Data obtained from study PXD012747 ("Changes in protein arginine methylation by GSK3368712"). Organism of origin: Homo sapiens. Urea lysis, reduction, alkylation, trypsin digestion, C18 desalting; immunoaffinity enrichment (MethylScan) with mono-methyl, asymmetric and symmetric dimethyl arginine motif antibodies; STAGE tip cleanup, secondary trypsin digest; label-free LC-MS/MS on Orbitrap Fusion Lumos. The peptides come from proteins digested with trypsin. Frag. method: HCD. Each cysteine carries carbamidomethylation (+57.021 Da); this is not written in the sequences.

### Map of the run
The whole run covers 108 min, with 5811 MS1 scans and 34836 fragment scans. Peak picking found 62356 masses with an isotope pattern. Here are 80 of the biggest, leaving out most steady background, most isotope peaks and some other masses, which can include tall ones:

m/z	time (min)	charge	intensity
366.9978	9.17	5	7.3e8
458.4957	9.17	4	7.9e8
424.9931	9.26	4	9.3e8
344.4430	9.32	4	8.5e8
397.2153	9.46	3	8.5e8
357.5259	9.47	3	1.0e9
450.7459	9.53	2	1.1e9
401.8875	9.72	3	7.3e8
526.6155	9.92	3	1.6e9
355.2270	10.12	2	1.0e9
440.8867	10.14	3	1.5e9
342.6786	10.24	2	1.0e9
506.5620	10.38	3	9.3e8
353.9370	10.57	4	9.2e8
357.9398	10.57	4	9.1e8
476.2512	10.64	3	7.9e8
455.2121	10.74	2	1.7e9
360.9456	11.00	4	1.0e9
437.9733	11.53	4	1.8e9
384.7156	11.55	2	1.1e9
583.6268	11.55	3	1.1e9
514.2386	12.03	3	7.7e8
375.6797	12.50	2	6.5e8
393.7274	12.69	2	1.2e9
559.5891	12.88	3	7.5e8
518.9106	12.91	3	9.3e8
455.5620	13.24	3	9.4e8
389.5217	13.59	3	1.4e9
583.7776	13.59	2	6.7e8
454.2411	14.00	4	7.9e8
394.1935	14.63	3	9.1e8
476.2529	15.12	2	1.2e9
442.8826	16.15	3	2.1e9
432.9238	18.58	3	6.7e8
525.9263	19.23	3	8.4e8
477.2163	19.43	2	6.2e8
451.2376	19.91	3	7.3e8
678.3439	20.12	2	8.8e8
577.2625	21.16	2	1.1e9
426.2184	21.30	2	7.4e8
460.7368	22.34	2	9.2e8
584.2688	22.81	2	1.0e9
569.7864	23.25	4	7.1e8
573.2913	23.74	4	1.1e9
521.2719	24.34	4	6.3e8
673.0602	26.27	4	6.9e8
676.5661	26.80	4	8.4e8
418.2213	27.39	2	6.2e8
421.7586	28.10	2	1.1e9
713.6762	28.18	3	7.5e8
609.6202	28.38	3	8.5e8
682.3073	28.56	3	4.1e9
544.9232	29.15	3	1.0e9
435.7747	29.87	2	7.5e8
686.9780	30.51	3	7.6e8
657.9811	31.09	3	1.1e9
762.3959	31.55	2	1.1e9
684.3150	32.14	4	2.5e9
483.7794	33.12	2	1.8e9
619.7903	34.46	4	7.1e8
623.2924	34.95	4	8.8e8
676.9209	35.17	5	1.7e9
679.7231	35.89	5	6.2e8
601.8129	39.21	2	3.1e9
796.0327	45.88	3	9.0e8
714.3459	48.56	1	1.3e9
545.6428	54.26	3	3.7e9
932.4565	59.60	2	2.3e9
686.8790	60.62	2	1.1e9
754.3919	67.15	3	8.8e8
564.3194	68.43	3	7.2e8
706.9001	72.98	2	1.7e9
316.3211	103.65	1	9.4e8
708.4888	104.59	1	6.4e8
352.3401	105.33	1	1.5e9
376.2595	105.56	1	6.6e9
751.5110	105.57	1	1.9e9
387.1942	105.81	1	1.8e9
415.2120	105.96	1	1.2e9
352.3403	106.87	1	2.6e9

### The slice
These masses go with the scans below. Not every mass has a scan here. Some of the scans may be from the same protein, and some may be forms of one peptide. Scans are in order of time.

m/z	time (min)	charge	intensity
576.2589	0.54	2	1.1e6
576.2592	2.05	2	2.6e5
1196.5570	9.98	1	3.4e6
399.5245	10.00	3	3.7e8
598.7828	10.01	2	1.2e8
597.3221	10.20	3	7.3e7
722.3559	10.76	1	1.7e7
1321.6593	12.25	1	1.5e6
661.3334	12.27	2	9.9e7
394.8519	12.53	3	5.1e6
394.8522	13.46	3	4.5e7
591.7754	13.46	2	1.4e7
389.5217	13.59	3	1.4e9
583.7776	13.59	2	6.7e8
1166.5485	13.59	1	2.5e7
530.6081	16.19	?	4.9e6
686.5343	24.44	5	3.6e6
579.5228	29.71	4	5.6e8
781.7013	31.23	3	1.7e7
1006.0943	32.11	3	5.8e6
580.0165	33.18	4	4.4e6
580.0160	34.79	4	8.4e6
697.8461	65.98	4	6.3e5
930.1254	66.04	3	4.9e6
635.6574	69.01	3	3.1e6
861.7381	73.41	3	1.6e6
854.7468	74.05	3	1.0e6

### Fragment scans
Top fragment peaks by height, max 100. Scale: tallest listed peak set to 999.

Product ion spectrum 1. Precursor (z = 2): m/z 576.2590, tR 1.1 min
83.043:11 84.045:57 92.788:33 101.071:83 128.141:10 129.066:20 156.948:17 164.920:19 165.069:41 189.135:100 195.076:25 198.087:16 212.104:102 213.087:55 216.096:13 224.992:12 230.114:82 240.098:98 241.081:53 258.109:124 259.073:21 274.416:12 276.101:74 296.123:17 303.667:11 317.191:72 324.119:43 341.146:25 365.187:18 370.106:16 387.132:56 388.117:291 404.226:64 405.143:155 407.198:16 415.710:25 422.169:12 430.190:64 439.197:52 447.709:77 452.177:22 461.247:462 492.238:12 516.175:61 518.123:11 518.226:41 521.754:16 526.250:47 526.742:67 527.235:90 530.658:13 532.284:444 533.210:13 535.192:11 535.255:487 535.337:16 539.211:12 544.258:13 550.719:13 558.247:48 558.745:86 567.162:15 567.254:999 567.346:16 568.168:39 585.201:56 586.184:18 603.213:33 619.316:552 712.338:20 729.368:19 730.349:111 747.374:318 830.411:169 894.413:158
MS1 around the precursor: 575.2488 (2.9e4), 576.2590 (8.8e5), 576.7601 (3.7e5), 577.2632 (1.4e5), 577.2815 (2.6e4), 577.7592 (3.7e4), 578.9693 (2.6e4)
Peak labels:
  189.135 y1+
  317.191 y2+
  404.226 y3+
  461.247 y4+
  532.284 y5+
  619.316 y6+
  747.374 y7+
  894.413 y8+
  447.709 y8++
  258.109 b2+
  405.143 b3+
  729.368 y7-H2O+
  730.349 y7-NH3+
  365.187 y7-H2O++
  830.411 y8-CH4SO+
  415.710 y8-CH4SO++
  439.197 y8-NH3++
  240.098 b2-H2O+
  241.081 b2-NH3+
  341.146 b3-CH4SO+
  387.132 b3-H2O+
  388.117 b3-NH3+
  516.175 b4-NH3+
  603.213 b5-NH3+
  101.071 a1+
  230.114 a2+
  544.258 parent-CH4SO++
  567.254 parent-H2O++
  129.066 internal-AG
  198.087 internal-QS-H2O
  216.096 internal-QS
  276.101 internal-M[Oxidation]Q
  84.045 immonium E-H2O
Proposed sequence: QEM[Oxidation]QSAGSQR[Methyl]
Estimated confidence: confident

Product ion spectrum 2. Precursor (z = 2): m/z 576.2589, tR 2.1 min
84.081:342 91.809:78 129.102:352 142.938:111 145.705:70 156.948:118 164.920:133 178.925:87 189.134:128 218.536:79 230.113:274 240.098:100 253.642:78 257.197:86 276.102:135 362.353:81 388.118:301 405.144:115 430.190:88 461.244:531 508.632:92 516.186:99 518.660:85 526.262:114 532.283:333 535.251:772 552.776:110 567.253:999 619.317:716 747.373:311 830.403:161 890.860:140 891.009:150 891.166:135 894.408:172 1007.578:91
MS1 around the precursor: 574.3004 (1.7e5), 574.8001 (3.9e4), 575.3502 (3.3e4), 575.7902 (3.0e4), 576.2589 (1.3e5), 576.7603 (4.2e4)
Same precursor as scan 1. Shared peaks include that scan's b3+, y1+, y4+, y5+, y6+, y7+ and y8+.
Peak labels:
  189.134 y1+
  461.244 y4+
  532.283 y5+
  619.317 y6+
  747.373 y7+
  894.408 y8+
  405.144 b3+
  240.098 b2-H2O+
  388.118 b3-NH3+
  230.113 a2+
  567.253 parent-H2O++
  276.102 internal-M[Oxidation]Q
Proposed sequence: QEM[Oxidation]QSAGSQR[Methyl]
Estimated confidence: confident

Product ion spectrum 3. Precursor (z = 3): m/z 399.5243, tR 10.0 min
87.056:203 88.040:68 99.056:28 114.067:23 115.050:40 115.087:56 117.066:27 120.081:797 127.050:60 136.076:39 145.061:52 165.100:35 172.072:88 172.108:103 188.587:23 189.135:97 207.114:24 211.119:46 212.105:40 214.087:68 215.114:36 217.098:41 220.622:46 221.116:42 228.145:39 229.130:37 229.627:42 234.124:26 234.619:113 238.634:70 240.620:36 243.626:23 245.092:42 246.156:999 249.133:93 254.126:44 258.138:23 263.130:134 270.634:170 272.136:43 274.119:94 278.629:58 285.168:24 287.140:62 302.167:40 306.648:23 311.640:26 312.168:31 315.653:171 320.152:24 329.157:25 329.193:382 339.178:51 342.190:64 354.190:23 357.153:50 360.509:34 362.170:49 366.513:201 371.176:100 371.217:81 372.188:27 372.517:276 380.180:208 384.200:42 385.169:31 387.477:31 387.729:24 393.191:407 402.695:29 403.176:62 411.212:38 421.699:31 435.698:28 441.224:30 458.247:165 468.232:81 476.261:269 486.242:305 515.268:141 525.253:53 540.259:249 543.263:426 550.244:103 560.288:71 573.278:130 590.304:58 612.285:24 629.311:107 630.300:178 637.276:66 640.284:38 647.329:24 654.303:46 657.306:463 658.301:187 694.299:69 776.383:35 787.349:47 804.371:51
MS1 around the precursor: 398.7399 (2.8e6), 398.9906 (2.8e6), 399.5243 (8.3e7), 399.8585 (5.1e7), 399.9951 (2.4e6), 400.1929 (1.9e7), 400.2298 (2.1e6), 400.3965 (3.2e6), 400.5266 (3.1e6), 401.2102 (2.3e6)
Peak labels:
  189.135 y1+
  246.156 y2+
  393.191 y3+
  540.259 y4+
  270.634 y4++
  654.303 y5+
  228.145 b2+
  285.168 b3+
  342.190 b4+
  486.242 b6+
  243.626 b6++
  543.263 b7+
  272.136 b7++
  657.306 b8+
  329.157 b8++
  804.371 b9+
  402.695 b9++
  172.108 y1-NH3+
  229.130 y2-NH3+
  329.193 y3-CH4SO+
  188.587 y3-NH3++
  476.261 y4-CH4SO+
  238.634 y4-CH4SO++
  590.304 y5-CH4SO+
  637.276 y5-NH3+
  647.329 y6-CH4SO+
  694.299 y6-NH3+
  211.119 b2-NH3+
  468.232 b6-H2O+
  234.619 b6-H2O++
  525.253 b7-H2O+
  263.130 b7-H2O++
  640.284 b8-NH3+
  320.152 b8-H2O++
  787.349 b9-NH3+
  458.247 a6+
  515.268 a7+
  629.311 a8+
  776.383 a9+
  115.050 internal-GG
  117.066 internal-GS-CO
  127.050 internal-GS-H2O
  145.061 internal-GS
  172.072 internal-GN
  87.056 immonium N
  120.081 immonium F
Proposed sequence: GR[Methyl]GGGSGNFM[Oxidation]GR[Methyl]
Estimated confidence: probable

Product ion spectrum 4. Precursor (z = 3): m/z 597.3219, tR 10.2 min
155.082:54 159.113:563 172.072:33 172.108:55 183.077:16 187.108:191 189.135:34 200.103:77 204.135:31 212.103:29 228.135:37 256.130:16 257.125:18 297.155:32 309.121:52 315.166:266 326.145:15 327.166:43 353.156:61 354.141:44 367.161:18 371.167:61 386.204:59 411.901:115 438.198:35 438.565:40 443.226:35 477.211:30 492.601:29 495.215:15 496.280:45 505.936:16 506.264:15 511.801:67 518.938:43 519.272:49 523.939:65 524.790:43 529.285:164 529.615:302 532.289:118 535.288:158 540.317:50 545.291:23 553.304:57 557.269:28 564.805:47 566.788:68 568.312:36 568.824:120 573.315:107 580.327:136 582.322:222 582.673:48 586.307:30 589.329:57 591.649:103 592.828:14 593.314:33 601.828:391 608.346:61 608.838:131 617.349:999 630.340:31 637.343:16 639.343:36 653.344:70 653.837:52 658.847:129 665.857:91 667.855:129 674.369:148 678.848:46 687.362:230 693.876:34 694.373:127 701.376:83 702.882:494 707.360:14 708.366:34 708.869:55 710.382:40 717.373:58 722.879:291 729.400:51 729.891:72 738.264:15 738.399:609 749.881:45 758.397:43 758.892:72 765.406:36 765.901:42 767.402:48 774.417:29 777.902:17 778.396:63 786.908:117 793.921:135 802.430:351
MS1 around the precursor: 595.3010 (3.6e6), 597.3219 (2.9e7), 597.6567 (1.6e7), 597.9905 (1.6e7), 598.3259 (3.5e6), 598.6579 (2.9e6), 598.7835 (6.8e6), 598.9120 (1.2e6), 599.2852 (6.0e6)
Peak labels:
  511.801 y10++
  540.317 y11++
  568.824 y12++
  617.349 y13++
  674.369 y14++
  702.882 y15++
  738.399 y16++
  492.601 y16+++
  802.430 y17++
  535.288 y17+++
  568.312 y18+++
  187.108 b2+
  315.166 b3+
  386.204 b4+
  443.226 b5+
  557.269 b6+
  608.838 y13-NH3++
  665.857 y14-NH3++
  694.373 y15-NH3++
  729.891 y16-NH3++
  793.921 y17-NH3++
  297.155 b3-H2O+
  678.848 b16-H2O++
  159.113 a2+
  591.649 parent-NH3+++
  155.082 internal-PG
  172.072 internal-GN
  172.108 internal-QA-CO
  200.103 internal-QA
  212.103 internal-NP
  228.135 internal-VQ
  257.125 internal-QAG
  326.145 internal-GNPG
  371.167 internal-QAGN
Proposed sequence: SVQAGNPGGPGPGGR[Dimethyl]GR[Dimethyl]GR
Estimated confidence: possible
Also possible: SVQAGNPGGPGPGGRGR[Dimethyl]GR[Dimethyl] (unlikely); SVQAGNPGGPGPGGR[Dimethyl]GRGR[Dimethyl] (unlikely)
The doubt is over which residue is modified.

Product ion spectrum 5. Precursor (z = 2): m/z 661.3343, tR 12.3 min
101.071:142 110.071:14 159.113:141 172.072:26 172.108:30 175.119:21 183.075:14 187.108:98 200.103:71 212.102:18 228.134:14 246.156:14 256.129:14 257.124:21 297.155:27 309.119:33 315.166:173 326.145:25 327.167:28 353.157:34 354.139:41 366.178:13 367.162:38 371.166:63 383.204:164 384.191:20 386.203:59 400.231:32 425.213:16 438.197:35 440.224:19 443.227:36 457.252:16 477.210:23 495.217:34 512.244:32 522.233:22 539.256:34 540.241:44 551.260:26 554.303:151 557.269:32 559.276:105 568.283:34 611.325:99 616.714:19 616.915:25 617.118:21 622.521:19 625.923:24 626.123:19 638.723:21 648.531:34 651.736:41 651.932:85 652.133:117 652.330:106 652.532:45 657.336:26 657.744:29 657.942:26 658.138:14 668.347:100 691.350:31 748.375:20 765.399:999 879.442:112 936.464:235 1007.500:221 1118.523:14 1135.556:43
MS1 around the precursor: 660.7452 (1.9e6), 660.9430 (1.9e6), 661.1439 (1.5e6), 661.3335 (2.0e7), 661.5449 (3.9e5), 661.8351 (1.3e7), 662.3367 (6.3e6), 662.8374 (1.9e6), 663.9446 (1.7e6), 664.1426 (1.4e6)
Peak labels:
  246.156 y2+
  400.231 y4+
  457.252 y5+
  554.303 y6+
  611.325 y7+
  668.347 y8+
  765.399 y9+
  383.204 y9++
  879.442 y10+
  440.224 y10++
  936.464 y11+
  1007.500 y12+
  1135.556 y13+
  568.283 y13++
  187.108 b2+
  315.166 b3+
  386.203 b4+
  443.227 b5+
  557.269 b6+
  172.108 y1-NH3+
  748.375 y9-NH3+
  1118.523 y13-NH3+
  297.155 b3-H2O+
  425.213 b5-H2O+
  539.256 b6-H2O+
  540.241 b6-NH3+
  159.113 a2+
  652.330 parent-H2O++
  172.072 internal-GN
  200.103 internal-QA
  212.102 internal-NP
  228.134 internal-VQ
  257.124 internal-QAG
  326.145 internal-GNPG
  366.178 internal-PGGPG
  371.166 internal-QAGN
  101.071 immonium Q
Proposed sequence: SVQAGNPGGPGPGGR[Methyl]
Estimated confidence: confident

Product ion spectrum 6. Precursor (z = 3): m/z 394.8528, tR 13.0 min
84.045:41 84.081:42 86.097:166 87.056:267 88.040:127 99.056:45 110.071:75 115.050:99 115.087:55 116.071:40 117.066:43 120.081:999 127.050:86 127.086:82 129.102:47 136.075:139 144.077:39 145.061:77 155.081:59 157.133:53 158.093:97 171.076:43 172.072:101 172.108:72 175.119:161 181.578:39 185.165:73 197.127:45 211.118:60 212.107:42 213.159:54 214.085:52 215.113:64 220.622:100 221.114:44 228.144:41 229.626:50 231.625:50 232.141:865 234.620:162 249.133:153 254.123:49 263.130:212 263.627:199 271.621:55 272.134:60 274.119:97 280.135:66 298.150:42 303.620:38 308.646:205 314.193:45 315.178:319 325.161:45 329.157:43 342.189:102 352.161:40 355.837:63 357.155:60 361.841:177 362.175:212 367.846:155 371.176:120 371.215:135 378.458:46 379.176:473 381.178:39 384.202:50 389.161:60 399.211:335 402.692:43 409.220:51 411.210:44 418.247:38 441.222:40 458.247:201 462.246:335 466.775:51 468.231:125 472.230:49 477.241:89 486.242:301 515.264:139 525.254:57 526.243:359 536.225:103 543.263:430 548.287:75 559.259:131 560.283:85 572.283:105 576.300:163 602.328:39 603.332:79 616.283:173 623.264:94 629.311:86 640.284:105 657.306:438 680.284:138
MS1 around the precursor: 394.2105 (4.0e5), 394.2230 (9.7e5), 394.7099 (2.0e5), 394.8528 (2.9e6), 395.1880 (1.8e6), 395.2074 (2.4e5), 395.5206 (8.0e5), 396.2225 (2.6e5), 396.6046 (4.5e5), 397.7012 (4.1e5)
Against scan 3, the neutral mass is about 14.01 Da lighter. Recurring here: that scan's b2+, b4+, b6+, b7+, b7++, b8+, b8++ and b9++. Moved by the same mass, divided by the ion's charge: scan 3's y1+ to 175.119, y2+ to 232.141, y3+ to 379.176, y4+ to 526.243, y4++ to 263.627.
Peak labels:
  175.119 y1+
  232.141 y2+
  379.176 y3+
  526.243 y4+
  263.627 y4++
  640.284 y5+
  228.144 b2+
  342.189 b4+
  399.211 b5+
  486.242 b6+
  543.263 b7+
  272.134 b7++
  657.306 b8+
  329.157 b8++
  402.692 b9++
  158.093 y1-NH3+
  215.113 y2-NH3+
  315.178 y3-CH4SO+
  181.578 y3-NH3++
  462.246 y4-CH4SO+
  231.625 y4-CH4SO++
  623.264 y5-NH3+
  680.284 y6-NH3+
  211.118 b2-NH3+
  325.161 b4-NH3+
  468.231 b6-H2O+
  234.620 b6-H2O++
  525.254 b7-H2O+
  263.130 b7-H2O++
  314.193 a4+
  371.215 a5+
  458.247 a6+
  515.264 a7+
  629.311 a8+
  115.050 internal-GG
  117.066 internal-GS-CO
  127.050 internal-GS-H2O
  144.077 internal-GN-CO
  145.061 internal-GS
  172.072 internal-GN
  87.056 immonium N
  120.081 immonium F
Proposed sequence: GR[Methyl]GGGSGNFM[Oxidation]GR
Estimated confidence: confident

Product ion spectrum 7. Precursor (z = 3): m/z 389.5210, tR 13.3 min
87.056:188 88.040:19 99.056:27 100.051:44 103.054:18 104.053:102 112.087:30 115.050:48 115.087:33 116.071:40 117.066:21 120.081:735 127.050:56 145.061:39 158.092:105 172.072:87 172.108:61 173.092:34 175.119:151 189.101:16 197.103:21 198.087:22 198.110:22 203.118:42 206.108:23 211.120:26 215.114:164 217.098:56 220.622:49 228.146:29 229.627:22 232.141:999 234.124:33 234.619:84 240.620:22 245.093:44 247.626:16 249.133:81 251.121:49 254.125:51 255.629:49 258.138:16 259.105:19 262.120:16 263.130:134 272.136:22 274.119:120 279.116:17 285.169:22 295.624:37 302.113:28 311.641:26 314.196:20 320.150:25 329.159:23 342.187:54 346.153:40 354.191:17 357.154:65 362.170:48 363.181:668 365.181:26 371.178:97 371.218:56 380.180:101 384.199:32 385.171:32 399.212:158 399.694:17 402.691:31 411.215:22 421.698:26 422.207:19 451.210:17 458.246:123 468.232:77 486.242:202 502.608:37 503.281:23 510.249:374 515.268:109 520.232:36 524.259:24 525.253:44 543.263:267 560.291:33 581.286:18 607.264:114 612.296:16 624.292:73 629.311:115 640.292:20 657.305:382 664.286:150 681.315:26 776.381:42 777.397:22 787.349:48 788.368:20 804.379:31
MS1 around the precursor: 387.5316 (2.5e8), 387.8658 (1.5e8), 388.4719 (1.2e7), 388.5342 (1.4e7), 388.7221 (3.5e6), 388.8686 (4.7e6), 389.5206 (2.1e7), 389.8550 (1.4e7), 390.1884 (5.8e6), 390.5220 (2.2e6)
Compared with scan 6, this peptide measures about 16.00 Da lighter. Shared peaks include that scan's b6+, b7+, b7++, b8+, b8++, b9++, y1+ and y2+. Shifted by that mass, divided by the ion's charge: scan 6's y3+ to 363.181, y4+ to 510.249, y4++ to 255.629, y5+ to 624.292.
Peak labels:
  175.119 y1+
  232.141 y2+
  363.181 y3+
  510.249 y4+
  255.629 y4++
  624.292 y5+
  681.315 y6+
  228.146 b2+
  285.169 b3+
  342.187 b4+
  399.212 b5+
  486.242 b6+
  543.263 b7+
  272.136 b7++
  657.305 b8+
  329.159 b8++
  804.379 b9+
  402.691 b9++
  158.092 y1-NH3+
  215.114 y2-NH3+
  346.153 y3-NH3+
  607.264 y5-NH3+
  664.286 y6-NH3+
  211.120 b2-NH3+
  468.232 b6-H2O+
  234.619 b6-H2O++
  525.253 b7-H2O+
  263.130 b7-H2O++
  320.150 b8-H2O++
  787.349 b9-NH3+
  314.196 a4+
  371.218 a5+
  458.246 a6+
  515.268 a7+
  629.311 a8+
  776.381 a9+
  115.050 internal-GG
  117.066 internal-GS-CO
  127.050 internal-GS-H2O
  145.061 internal-GS
  172.072 internal-GN
  234.124 internal-NF-CO
  251.121 internal-FM-CO
  259.105 internal-SGN
  262.120 internal-NF
  279.116 internal-FM
  87.056 immonium N
  104.053 immonium M
  112.087 immonium R-NH3
  120.081 immonium F
Proposed sequence: GR[Methyl]GGGSGNFMGR
Estimated confidence: confident

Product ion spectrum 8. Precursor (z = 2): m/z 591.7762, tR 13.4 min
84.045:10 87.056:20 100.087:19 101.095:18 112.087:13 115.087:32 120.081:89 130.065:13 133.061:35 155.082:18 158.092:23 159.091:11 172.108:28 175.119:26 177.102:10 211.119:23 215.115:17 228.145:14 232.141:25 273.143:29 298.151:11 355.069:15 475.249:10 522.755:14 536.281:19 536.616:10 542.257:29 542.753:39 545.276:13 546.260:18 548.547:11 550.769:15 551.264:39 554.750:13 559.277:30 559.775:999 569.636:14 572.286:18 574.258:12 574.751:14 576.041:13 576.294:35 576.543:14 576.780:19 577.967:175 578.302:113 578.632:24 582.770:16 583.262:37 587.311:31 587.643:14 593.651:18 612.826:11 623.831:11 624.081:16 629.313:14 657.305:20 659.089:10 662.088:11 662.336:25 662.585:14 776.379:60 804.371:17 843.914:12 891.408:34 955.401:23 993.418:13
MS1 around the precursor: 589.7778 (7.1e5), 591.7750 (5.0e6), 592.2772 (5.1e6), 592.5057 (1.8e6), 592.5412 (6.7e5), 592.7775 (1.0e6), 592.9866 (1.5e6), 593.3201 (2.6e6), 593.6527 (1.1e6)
Same neutral mass as scan 6, at another charge and at about the same time. Recurring here: scan 6's b2+, b8+, y1+ and y2+.
Peak labels:
  175.119 y1+
  232.141 y2+
  955.401 y10+
  228.145 b2+
  657.305 b8+
  804.371 b9+
  158.092 y1-NH3+
  215.115 y2-NH3+
  891.408 y10-CH4SO+
  554.750 y11-NH3++
  211.119 b2-NH3+
  629.313 a8+
  776.379 a9+
  559.775 parent-CH4SO++
  582.770 parent-H2O++
  583.262 parent-NH3++
  87.056 immonium N
  112.087 immonium R-NH3
  120.081 immonium F
Proposed sequence: GR[Methyl]GGGSGNFM[Oxidation]GR
Estimated confidence: probable

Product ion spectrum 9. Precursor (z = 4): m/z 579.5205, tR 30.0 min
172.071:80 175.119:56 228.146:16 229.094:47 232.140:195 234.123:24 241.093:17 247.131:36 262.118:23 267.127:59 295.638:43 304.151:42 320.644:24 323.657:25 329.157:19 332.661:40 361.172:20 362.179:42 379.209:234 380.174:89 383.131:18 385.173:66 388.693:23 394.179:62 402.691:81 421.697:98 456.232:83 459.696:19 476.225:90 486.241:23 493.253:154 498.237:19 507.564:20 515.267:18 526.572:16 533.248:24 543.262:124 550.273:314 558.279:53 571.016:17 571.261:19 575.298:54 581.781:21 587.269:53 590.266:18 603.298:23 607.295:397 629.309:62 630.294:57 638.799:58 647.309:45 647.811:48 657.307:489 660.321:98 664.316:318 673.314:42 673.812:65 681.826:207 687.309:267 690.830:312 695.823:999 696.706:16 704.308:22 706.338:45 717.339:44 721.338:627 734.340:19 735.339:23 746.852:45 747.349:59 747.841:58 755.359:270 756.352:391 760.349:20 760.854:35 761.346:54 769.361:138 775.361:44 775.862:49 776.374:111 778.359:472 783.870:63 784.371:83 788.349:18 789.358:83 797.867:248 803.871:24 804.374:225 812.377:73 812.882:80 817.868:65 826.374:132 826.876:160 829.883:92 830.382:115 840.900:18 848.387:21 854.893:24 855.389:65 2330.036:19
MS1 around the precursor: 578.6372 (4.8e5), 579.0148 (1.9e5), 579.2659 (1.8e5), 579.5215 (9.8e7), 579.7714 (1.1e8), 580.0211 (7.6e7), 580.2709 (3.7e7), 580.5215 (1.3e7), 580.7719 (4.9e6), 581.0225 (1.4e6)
Compared with scan 7, this peptide measures about 1148.51 Da heavier. Recurring here: that scan's b6+, b7+, b8+, b8++, b9+, b9++, y1+ and y2+. Moved by the same mass, divided by the ion's charge: scan 7's y4++ to 829.883 (y17++ here).
Peak labels:
  175.119 y1+
  232.140 y2+
  379.209 y3+
  493.253 y4+
  247.131 y4++
  550.273 y5+
  607.295 y6+
  304.151 y6++
  664.316 y7+
  332.661 y7++
  721.338 y8+
  361.172 y8++
  778.359 y9+
  690.830 y15++
  756.352 y16++
  829.883 y17++
  228.146 b2+
  486.241 b6+
  543.262 b7+
  657.307 b8+
  329.157 b8++
  804.374 b9+
  402.691 b9++
  581.781 b12++
  638.799 b14++
  695.823 b15++
  769.361 b16++
  797.867 b17++
  826.374 b18++
  854.893 b19++
  362.179 y3-NH3+
  476.225 y4-NH3+
  533.248 y5-NH3+
  267.127 y5-NH3++
  590.266 y6-NH3+
  295.638 y6-NH3++
  704.308 y8-NH3+
  747.841 y16-NH3++
  320.644 b8-NH3++
  394.179 b9-NH3++
  459.696 b10-NH3++
  630.294 b14-NH3++
  687.309 b15-NH3++
  760.349 b16-H2O++
  789.358 b17-NH3++
  817.868 b18-NH3++
  515.267 a7+
  629.309 a8+
  172.071 internal-GN
  229.094 internal-GGN
  234.123 internal-NF-CO
  262.118 internal-NF
  760.854 b16-H2O++ 13C
  826.876 b18++ 13C
  830.382 y17++ 13C
Proposed sequence: GR[Methyl]GGGSGNFMGR[Methyl]GGNFGGGGGNFGR
Estimated confidence: probable

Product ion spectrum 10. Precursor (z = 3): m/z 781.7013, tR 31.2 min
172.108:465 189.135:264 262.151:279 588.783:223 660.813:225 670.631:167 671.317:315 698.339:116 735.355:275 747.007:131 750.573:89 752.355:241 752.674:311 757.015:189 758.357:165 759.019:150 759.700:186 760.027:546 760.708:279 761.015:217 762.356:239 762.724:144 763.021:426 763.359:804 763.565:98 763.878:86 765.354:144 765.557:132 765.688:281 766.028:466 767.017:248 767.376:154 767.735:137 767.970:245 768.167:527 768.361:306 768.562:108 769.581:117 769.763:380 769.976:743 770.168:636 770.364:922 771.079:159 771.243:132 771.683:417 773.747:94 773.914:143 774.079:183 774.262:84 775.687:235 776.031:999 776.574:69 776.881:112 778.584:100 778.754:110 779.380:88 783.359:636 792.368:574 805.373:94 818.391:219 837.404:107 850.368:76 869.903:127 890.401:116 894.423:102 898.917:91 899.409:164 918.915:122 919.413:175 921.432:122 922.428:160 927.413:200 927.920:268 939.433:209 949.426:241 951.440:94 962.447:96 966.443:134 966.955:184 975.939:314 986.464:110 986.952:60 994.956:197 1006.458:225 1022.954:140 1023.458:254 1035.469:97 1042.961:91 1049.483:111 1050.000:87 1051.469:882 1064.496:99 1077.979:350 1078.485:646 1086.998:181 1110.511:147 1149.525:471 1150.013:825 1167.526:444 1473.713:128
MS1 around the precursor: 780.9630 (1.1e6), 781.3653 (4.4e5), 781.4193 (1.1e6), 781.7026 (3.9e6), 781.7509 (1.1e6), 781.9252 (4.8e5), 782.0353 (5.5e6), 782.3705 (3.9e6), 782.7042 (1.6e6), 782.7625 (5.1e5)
Peak labels:
  763.359 y16++
  922.428 y19++
  1022.954 y22++
  1051.469 y23++
  671.317 b8+
  818.391 b9+
  949.426 b10+
  1006.458 b11+
  783.359 b16++
  660.813 y14-NH3++
  1042.961 y23-NH3++
  921.432 a10+
  775.687 parent-H2O+++
  776.031 parent-NH3+++
  1023.458 y22++ 13C
Proposed sequence: GR[Dimethyl]GGGSGNFMGR[Dimethyl]GGNFGGGGGNFGR
Estimated confidence: unlikely

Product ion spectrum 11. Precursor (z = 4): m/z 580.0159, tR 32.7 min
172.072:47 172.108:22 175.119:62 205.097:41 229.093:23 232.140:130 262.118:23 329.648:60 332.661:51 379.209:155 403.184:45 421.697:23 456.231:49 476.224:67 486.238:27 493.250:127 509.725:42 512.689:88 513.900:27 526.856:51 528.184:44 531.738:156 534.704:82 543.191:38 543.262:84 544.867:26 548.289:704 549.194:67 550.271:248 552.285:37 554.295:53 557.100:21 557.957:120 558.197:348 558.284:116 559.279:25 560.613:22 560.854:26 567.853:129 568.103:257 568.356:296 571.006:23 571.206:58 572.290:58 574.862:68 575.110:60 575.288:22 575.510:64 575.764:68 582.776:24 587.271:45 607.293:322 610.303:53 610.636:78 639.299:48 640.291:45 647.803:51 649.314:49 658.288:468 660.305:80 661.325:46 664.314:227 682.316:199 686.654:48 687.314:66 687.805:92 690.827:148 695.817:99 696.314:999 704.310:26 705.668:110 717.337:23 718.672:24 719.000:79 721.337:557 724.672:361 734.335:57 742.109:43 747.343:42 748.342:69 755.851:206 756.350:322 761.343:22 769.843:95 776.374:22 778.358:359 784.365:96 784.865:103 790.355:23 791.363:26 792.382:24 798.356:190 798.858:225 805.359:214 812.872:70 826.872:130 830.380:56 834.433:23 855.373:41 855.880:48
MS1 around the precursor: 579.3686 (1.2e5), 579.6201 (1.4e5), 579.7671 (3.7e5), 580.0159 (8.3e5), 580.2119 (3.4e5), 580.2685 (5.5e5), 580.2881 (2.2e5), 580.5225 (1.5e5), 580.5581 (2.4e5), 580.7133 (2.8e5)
Relative to scan 9, the neutral mass is about 1.98 Da heavier. The peaks in common include scan 9's y3+, y4+, y5+, y6+, y7+, y7++, y8+ and y9+. Moved by the same mass, divided by the ion's charge: that scan's b12++ to 582.776, b17++ to 798.858, b19++ to 855.880.
Peak labels:
  175.119 y1+
  232.140 y2+
  379.209 y3+
  493.250 y4+
  550.271 y5+
  607.293 y6+
  664.314 y7+
  332.661 y7++
  721.337 y8+
  778.358 y9+
  640.291 y20+++
  486.238 b6+
  543.262 b7+
  582.776 b12++
  513.900 b16+++
  798.858 b17++
  855.880 b19++
  476.224 y4-NH3+
  704.310 y8-NH3+
  639.299 b8-H2O+
  687.805 b15-H2O++
  575.510 parent-H2O++++
  575.764 parent-NH3++++
  172.072 internal-GGG
  229.093 internal-GGN
  262.118 internal-FGG
Proposed sequence: GR[Methyl]GGGSGNFM[Oxidation]GRGGNFGGGGGNFGR
Estimated confidence: possible
Also possible: GRGGGSGNFM[Oxidation]GR[Methyl]GGNFGGGGGNFGR (possible)
The doubt is over which residue is modified.

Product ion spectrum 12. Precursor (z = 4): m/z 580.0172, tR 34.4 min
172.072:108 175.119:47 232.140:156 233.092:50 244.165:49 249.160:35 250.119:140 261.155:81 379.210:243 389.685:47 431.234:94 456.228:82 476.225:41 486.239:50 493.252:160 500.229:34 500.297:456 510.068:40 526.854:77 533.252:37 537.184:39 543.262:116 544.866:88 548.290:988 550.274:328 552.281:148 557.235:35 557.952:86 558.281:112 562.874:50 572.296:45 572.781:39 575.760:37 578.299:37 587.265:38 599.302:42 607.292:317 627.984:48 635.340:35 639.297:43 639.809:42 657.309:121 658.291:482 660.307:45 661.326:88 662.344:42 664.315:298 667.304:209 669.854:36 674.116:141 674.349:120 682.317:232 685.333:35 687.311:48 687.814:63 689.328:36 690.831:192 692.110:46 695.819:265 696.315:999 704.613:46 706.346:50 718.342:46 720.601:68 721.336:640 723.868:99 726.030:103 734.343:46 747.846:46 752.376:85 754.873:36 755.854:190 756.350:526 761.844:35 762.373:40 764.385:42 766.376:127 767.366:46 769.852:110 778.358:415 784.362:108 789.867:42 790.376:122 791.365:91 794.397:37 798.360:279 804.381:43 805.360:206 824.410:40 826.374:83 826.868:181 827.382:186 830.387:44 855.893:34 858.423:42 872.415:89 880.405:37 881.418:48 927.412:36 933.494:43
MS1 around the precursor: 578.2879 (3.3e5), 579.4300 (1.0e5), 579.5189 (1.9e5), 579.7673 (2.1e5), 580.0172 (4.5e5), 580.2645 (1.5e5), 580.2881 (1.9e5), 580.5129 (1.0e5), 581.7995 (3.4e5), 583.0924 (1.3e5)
Against scan 9, this peptide measures about 1.99 Da heavier. Recurring here: scan 9's y2+, y3+, y4+, y5+, y6+, y7+, y8+ and y9+. Moved by the same mass, divided by the ion's charge: scan 9's b18++ to 827.382, b19++ to 855.893.
Peak labels:
  175.119 y1+
  232.140 y2+
  379.210 y3+
  493.252 y4+
  550.274 y5+
  607.292 y6+
  664.315 y7+
  721.336 y8+
  778.358 y9+
  389.685 y9++
  486.239 b6+
  543.262 b7+
  657.309 b8+
  804.381 b9+
  827.382 b18++
  855.893 b19++
  476.225 y4-NH3+
  533.252 y5-NH3+
  639.297 b8-H2O+
  687.814 b15-H2O++
  761.844 b16-NH3++
  789.867 b17-H2O++
  575.760 parent-NH3++++
  172.072 internal-GGG
Proposed sequence: GR[Methyl]GGGSGNFM[Oxidation]GRGGNFGGGGGNFGR
Estimated confidence: confident

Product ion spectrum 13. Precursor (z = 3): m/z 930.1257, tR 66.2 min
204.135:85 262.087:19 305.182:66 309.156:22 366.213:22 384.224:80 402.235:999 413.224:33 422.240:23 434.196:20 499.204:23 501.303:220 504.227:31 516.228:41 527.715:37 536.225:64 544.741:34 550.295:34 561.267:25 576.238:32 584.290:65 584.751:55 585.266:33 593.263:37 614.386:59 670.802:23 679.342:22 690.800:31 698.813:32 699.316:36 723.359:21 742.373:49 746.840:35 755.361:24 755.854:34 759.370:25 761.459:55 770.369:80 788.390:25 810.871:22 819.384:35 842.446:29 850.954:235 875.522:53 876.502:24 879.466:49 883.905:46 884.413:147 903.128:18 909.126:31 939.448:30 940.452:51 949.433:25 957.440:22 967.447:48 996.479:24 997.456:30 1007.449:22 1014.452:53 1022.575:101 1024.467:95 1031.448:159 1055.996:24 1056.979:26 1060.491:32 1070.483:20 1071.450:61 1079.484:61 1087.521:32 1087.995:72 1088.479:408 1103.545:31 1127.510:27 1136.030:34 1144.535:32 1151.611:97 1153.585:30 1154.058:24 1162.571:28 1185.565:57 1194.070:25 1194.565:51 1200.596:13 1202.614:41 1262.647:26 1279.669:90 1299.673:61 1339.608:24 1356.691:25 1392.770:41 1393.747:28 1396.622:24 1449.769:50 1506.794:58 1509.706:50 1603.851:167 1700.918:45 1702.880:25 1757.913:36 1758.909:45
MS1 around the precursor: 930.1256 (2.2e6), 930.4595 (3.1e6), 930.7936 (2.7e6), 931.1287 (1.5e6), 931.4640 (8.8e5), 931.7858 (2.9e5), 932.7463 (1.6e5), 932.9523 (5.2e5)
Peak labels:
  204.135 y2+
  305.182 y3+
  402.235 y4+
  501.303 y5+
  614.386 y6+
  761.459 y7+
  1022.575 y9+
  1151.611 y10+
  1279.669 y11+
  1449.769 y13+
  1506.794 y14+
  1603.851 y15+
  850.954 y16++
  1757.913 y17+
  879.466 y17++
  413.224 b4+
  584.290 b6+
  770.369 b7+
  884.413 b8+
  1031.448 b9+
  516.228 b9++
  1088.479 b10+
  544.741 b10++
  593.263 b11++
  1339.608 b13+
  1396.622 b14+
  698.813 b14++
  1509.706 b15+
  755.361 b15++
  819.384 b16++
  883.905 b17++
  957.440 b18++
  1014.452 b19++
  1087.995 b20++
  1144.535 b21++
  1194.070 b22++
  384.224 y4-H2O+
  1262.647 y11-NH3+
  842.446 y16-NH3++
  434.196 b8-NH3++
  967.447 b9-CH4SO+
  1024.467 b10-CH4SO+
  1071.450 b10-NH3+
  536.225 b10-NH3++
  584.751 b11-NH3++
  746.840 b15-NH3++
  810.871 b16-NH3++
  1079.484 b20-NH3++
  1136.030 b21-NH3++
  1185.565 b22-NH3++
  742.373 a7+
  262.087 internal-NM[Oxidation]
  309.156 internal-GPPG
  422.240 internal-PPGGL
  550.295 internal-PPGGLQ
  699.316 b14++ 13C
  1194.565 b22++ 13C
  1758.909 y17+ 13C
Proposed sequence: GR[Methyl]GQGNWNM[Oxidation]GPPGGLQEFNFIVPTGK
Estimated confidence: confident

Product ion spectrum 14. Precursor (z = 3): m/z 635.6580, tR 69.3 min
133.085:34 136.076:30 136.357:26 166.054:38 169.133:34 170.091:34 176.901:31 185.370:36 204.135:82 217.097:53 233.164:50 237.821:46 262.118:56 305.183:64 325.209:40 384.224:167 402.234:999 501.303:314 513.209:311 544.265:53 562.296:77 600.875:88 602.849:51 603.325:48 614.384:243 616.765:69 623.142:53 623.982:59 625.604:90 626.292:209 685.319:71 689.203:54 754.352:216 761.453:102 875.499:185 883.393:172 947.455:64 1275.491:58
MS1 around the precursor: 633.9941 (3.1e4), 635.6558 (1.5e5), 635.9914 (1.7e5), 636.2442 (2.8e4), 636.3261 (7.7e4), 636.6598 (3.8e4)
Against scan 13, the neutral mass is about 883.40 Da lighter. The peaks in common include scan 13's y2+, y3+, y4+, y5+, y6+ and y7+. Moved by the same mass: scan 13's b14+ to 513.209 (b6+ here), b15+ to 626.292 (b7+ here).
Peak labels:
  204.135 y2+
  305.183 y3+
  402.234 y4+
  501.303 y5+
  614.384 y6+
  761.453 y7+
  875.499 y8+
  513.209 b6+
  626.292 b7+
  754.352 b8+
  883.393 b9+
  384.224 y4-H2O+
  562.296 b7-CH4SO+
  262.118 internal-FN
Proposed sequence: M[Oxidation]GPPGGLQEFNFIVPTGK
Estimated confidence: likely
Also possible: MGPP[Oxidation]GGLQEFNFIVPTGK (unlikely)
The doubt is over which residue is modified.

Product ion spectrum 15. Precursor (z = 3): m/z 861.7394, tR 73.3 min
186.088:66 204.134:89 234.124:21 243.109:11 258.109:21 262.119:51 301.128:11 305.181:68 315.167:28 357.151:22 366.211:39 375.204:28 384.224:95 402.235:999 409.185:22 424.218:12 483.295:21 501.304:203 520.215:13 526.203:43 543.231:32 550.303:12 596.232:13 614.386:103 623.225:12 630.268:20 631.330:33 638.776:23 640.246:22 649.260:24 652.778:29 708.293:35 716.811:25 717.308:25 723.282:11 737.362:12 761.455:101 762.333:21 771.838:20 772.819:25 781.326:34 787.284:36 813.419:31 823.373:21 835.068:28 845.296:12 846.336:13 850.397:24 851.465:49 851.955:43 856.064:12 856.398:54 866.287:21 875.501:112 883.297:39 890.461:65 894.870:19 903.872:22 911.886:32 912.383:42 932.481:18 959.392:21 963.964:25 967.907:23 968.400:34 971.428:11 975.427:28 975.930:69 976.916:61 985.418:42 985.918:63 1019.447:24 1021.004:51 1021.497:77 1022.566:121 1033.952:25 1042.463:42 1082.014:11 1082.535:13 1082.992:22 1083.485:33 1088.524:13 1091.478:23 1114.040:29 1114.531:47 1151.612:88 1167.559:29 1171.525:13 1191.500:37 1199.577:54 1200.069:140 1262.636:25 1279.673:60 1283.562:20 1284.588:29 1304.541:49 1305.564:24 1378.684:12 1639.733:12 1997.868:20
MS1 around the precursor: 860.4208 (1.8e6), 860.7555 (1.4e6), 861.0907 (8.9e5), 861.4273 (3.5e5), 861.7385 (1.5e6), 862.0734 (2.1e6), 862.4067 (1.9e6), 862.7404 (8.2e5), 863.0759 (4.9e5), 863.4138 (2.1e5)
Peak labels: -
Proposed sequence: unknown

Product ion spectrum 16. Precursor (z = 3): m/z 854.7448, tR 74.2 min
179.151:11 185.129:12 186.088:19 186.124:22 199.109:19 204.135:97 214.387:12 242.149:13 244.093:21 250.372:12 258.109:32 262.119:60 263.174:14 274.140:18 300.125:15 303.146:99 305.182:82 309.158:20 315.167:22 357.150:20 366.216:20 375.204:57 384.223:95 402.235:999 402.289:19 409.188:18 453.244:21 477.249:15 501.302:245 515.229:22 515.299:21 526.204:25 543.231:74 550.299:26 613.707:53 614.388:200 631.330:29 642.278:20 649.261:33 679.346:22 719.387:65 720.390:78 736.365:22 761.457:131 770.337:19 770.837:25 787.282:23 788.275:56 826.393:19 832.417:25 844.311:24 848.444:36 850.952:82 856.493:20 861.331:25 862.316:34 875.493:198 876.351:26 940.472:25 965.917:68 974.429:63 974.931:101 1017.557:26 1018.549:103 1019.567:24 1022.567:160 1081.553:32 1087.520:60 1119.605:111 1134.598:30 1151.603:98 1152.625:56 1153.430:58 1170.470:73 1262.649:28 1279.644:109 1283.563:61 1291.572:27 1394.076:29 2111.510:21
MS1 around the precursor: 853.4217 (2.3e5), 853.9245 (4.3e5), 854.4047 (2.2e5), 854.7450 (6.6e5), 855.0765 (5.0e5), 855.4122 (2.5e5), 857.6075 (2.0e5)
Against scan 13, the neutral mass is about 226.14 Da lighter. The peaks in common include that scan's y3+, y4+, y5+, y6+, y7+, y9+, y10+ and y16++. Moved by the same mass: that scan's b10+ to 862.316 (b8+ here), b14+ to 1170.470 (b12+ here), b15+ to 1283.563 (b13+ here).
Peak labels:
  204.135 y2+
  305.182 y3+
  402.235 y4+
  501.302 y5+
  614.388 y6+
  761.457 y7+
  875.493 y8+
  1022.567 y9+
  1151.603 y10+
  850.952 y16++
  186.088 b2+
  357.150 b4+
  543.231 b5+
  862.316 b8+
  1170.470 b12+
  1283.563 b13+
  186.124 y2-H2O+
  384.223 y4-H2O+
  242.149 y5-H2O++
  1134.598 y10-NH3+
  1262.649 y11-NH3+
  631.330 y11-H2O++
  526.204 b5-NH3+
  787.282 b7-H2O+
  788.275 b7-NH3+
  844.311 b8-H2O+
  1153.430 b12-NH3+
  199.109 internal-PT
  258.109 internal-QE
  262.119 internal-FN
  309.158 internal-GPPG
  375.204 internal-NFI
  409.188 internal-FNF
  453.244 internal-PGGLQ
  550.299 internal-PPGGLQ
Proposed sequence: GQGNWN[Deamidated]M[Oxidation]GPPGGLQEFNFIVPTGK
Estimated confidence: probable
Also possible: GQGNWNM[Oxidation]GPPGGLQEFNFIVPTGK isolated at M+1 (unlikely)
A deamidated peptide is hard to tell from a heavier isotope of the unmodified one.

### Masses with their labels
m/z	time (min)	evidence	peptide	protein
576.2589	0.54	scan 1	QEM[Oxidation]QSAGSQR[Methyl]	HNRNPA3
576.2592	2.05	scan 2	QEM[Oxidation]QSAGSQR[Methyl]	HNRNPA3
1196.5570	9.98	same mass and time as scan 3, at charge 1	GR[Methyl]GGGSGNFM[Oxidation]GR[Methyl]	HNRNPA3
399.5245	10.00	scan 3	GR[Methyl]GGGSGNFM[Oxidation]GR[Methyl]	HNRNPA3
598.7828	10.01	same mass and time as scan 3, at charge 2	GR[Methyl]GGGSGNFM[Oxidation]GR[Methyl]	HNRNPA3
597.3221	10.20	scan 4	SVQAGNPGGPGPGGR[Dimethyl]GR[Dimethyl]GR (site uncertain)	FUBP1
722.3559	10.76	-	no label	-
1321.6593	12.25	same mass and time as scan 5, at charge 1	SVQAGNPGGPGPGGR[Methyl]	FUBP1
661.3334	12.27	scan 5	SVQAGNPGGPGPGGR[Methyl]	FUBP1
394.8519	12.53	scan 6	GR[Methyl]GGGSGNFM[Oxidation]GR	HNRNPA3
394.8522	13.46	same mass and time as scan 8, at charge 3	GR[Methyl]GGGSGNFM[Oxidation]GR	HNRNPA3
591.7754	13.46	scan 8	GR[Methyl]GGGSGNFM[Oxidation]GR	HNRNPA3
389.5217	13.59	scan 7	GR[Methyl]GGGSGNFMGR	HNRNPA3
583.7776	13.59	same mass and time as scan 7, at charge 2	GR[Methyl]GGGSGNFMGR	HNRNPA3
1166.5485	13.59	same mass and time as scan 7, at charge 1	GR[Methyl]GGGSGNFMGR	HNRNPA3
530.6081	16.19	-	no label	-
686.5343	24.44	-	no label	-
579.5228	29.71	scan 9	GR[Methyl]GGGSGNFMGR[Methyl]GGNFGGGGGNFGR	HNRNPA3
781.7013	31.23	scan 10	GR[Dimethyl]GGGSGNFMGR[Dimethyl]GGNFGGGGGNFGR (only a guess)	HNRNPA3, if the peptide is right
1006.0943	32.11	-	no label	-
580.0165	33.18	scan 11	GR[Methyl]GGGSGNFM[Oxidation]GRGGNFGGGGGNFGR (site uncertain)	HNRNPA3
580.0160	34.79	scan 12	GR[Methyl]GGGSGNFM[Oxidation]GRGGNFGGGGGNFGR	HNRNPA3
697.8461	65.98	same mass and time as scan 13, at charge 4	GR[Methyl]GQGNWNM[Oxidation]GPPGGLQEFNFIVPTGK	FUBP1
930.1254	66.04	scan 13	GR[Methyl]GQGNWNM[Oxidation]GPPGGLQEFNFIVPTGK	FUBP1
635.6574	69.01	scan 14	M[Oxidation]GPPGGLQEFNFIVPTGK (site uncertain)	FUBP1
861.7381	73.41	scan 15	no label	-
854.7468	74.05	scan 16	GQGNWN[Deamidated]M[Oxidation]GPPGGLQEFNFIVPTGK	FUBP1

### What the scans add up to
- Scans 1, 2, 3, 6, 7, 8, 9, 11 and 12: 3 peptides of Heterogeneous nuclear ribonucleoprotein A3 (HNRNPA3, P51991). These scans cover residues 205-239 of its 378 residues. Scan 10 may belong here too.
- Scans 4, 5, 13, 14 and 16: 5 peptides of Far upstream element-binding protein 1 (FUBP1, Q96AE4). These scans cover residues 345-387 of its 644 residues.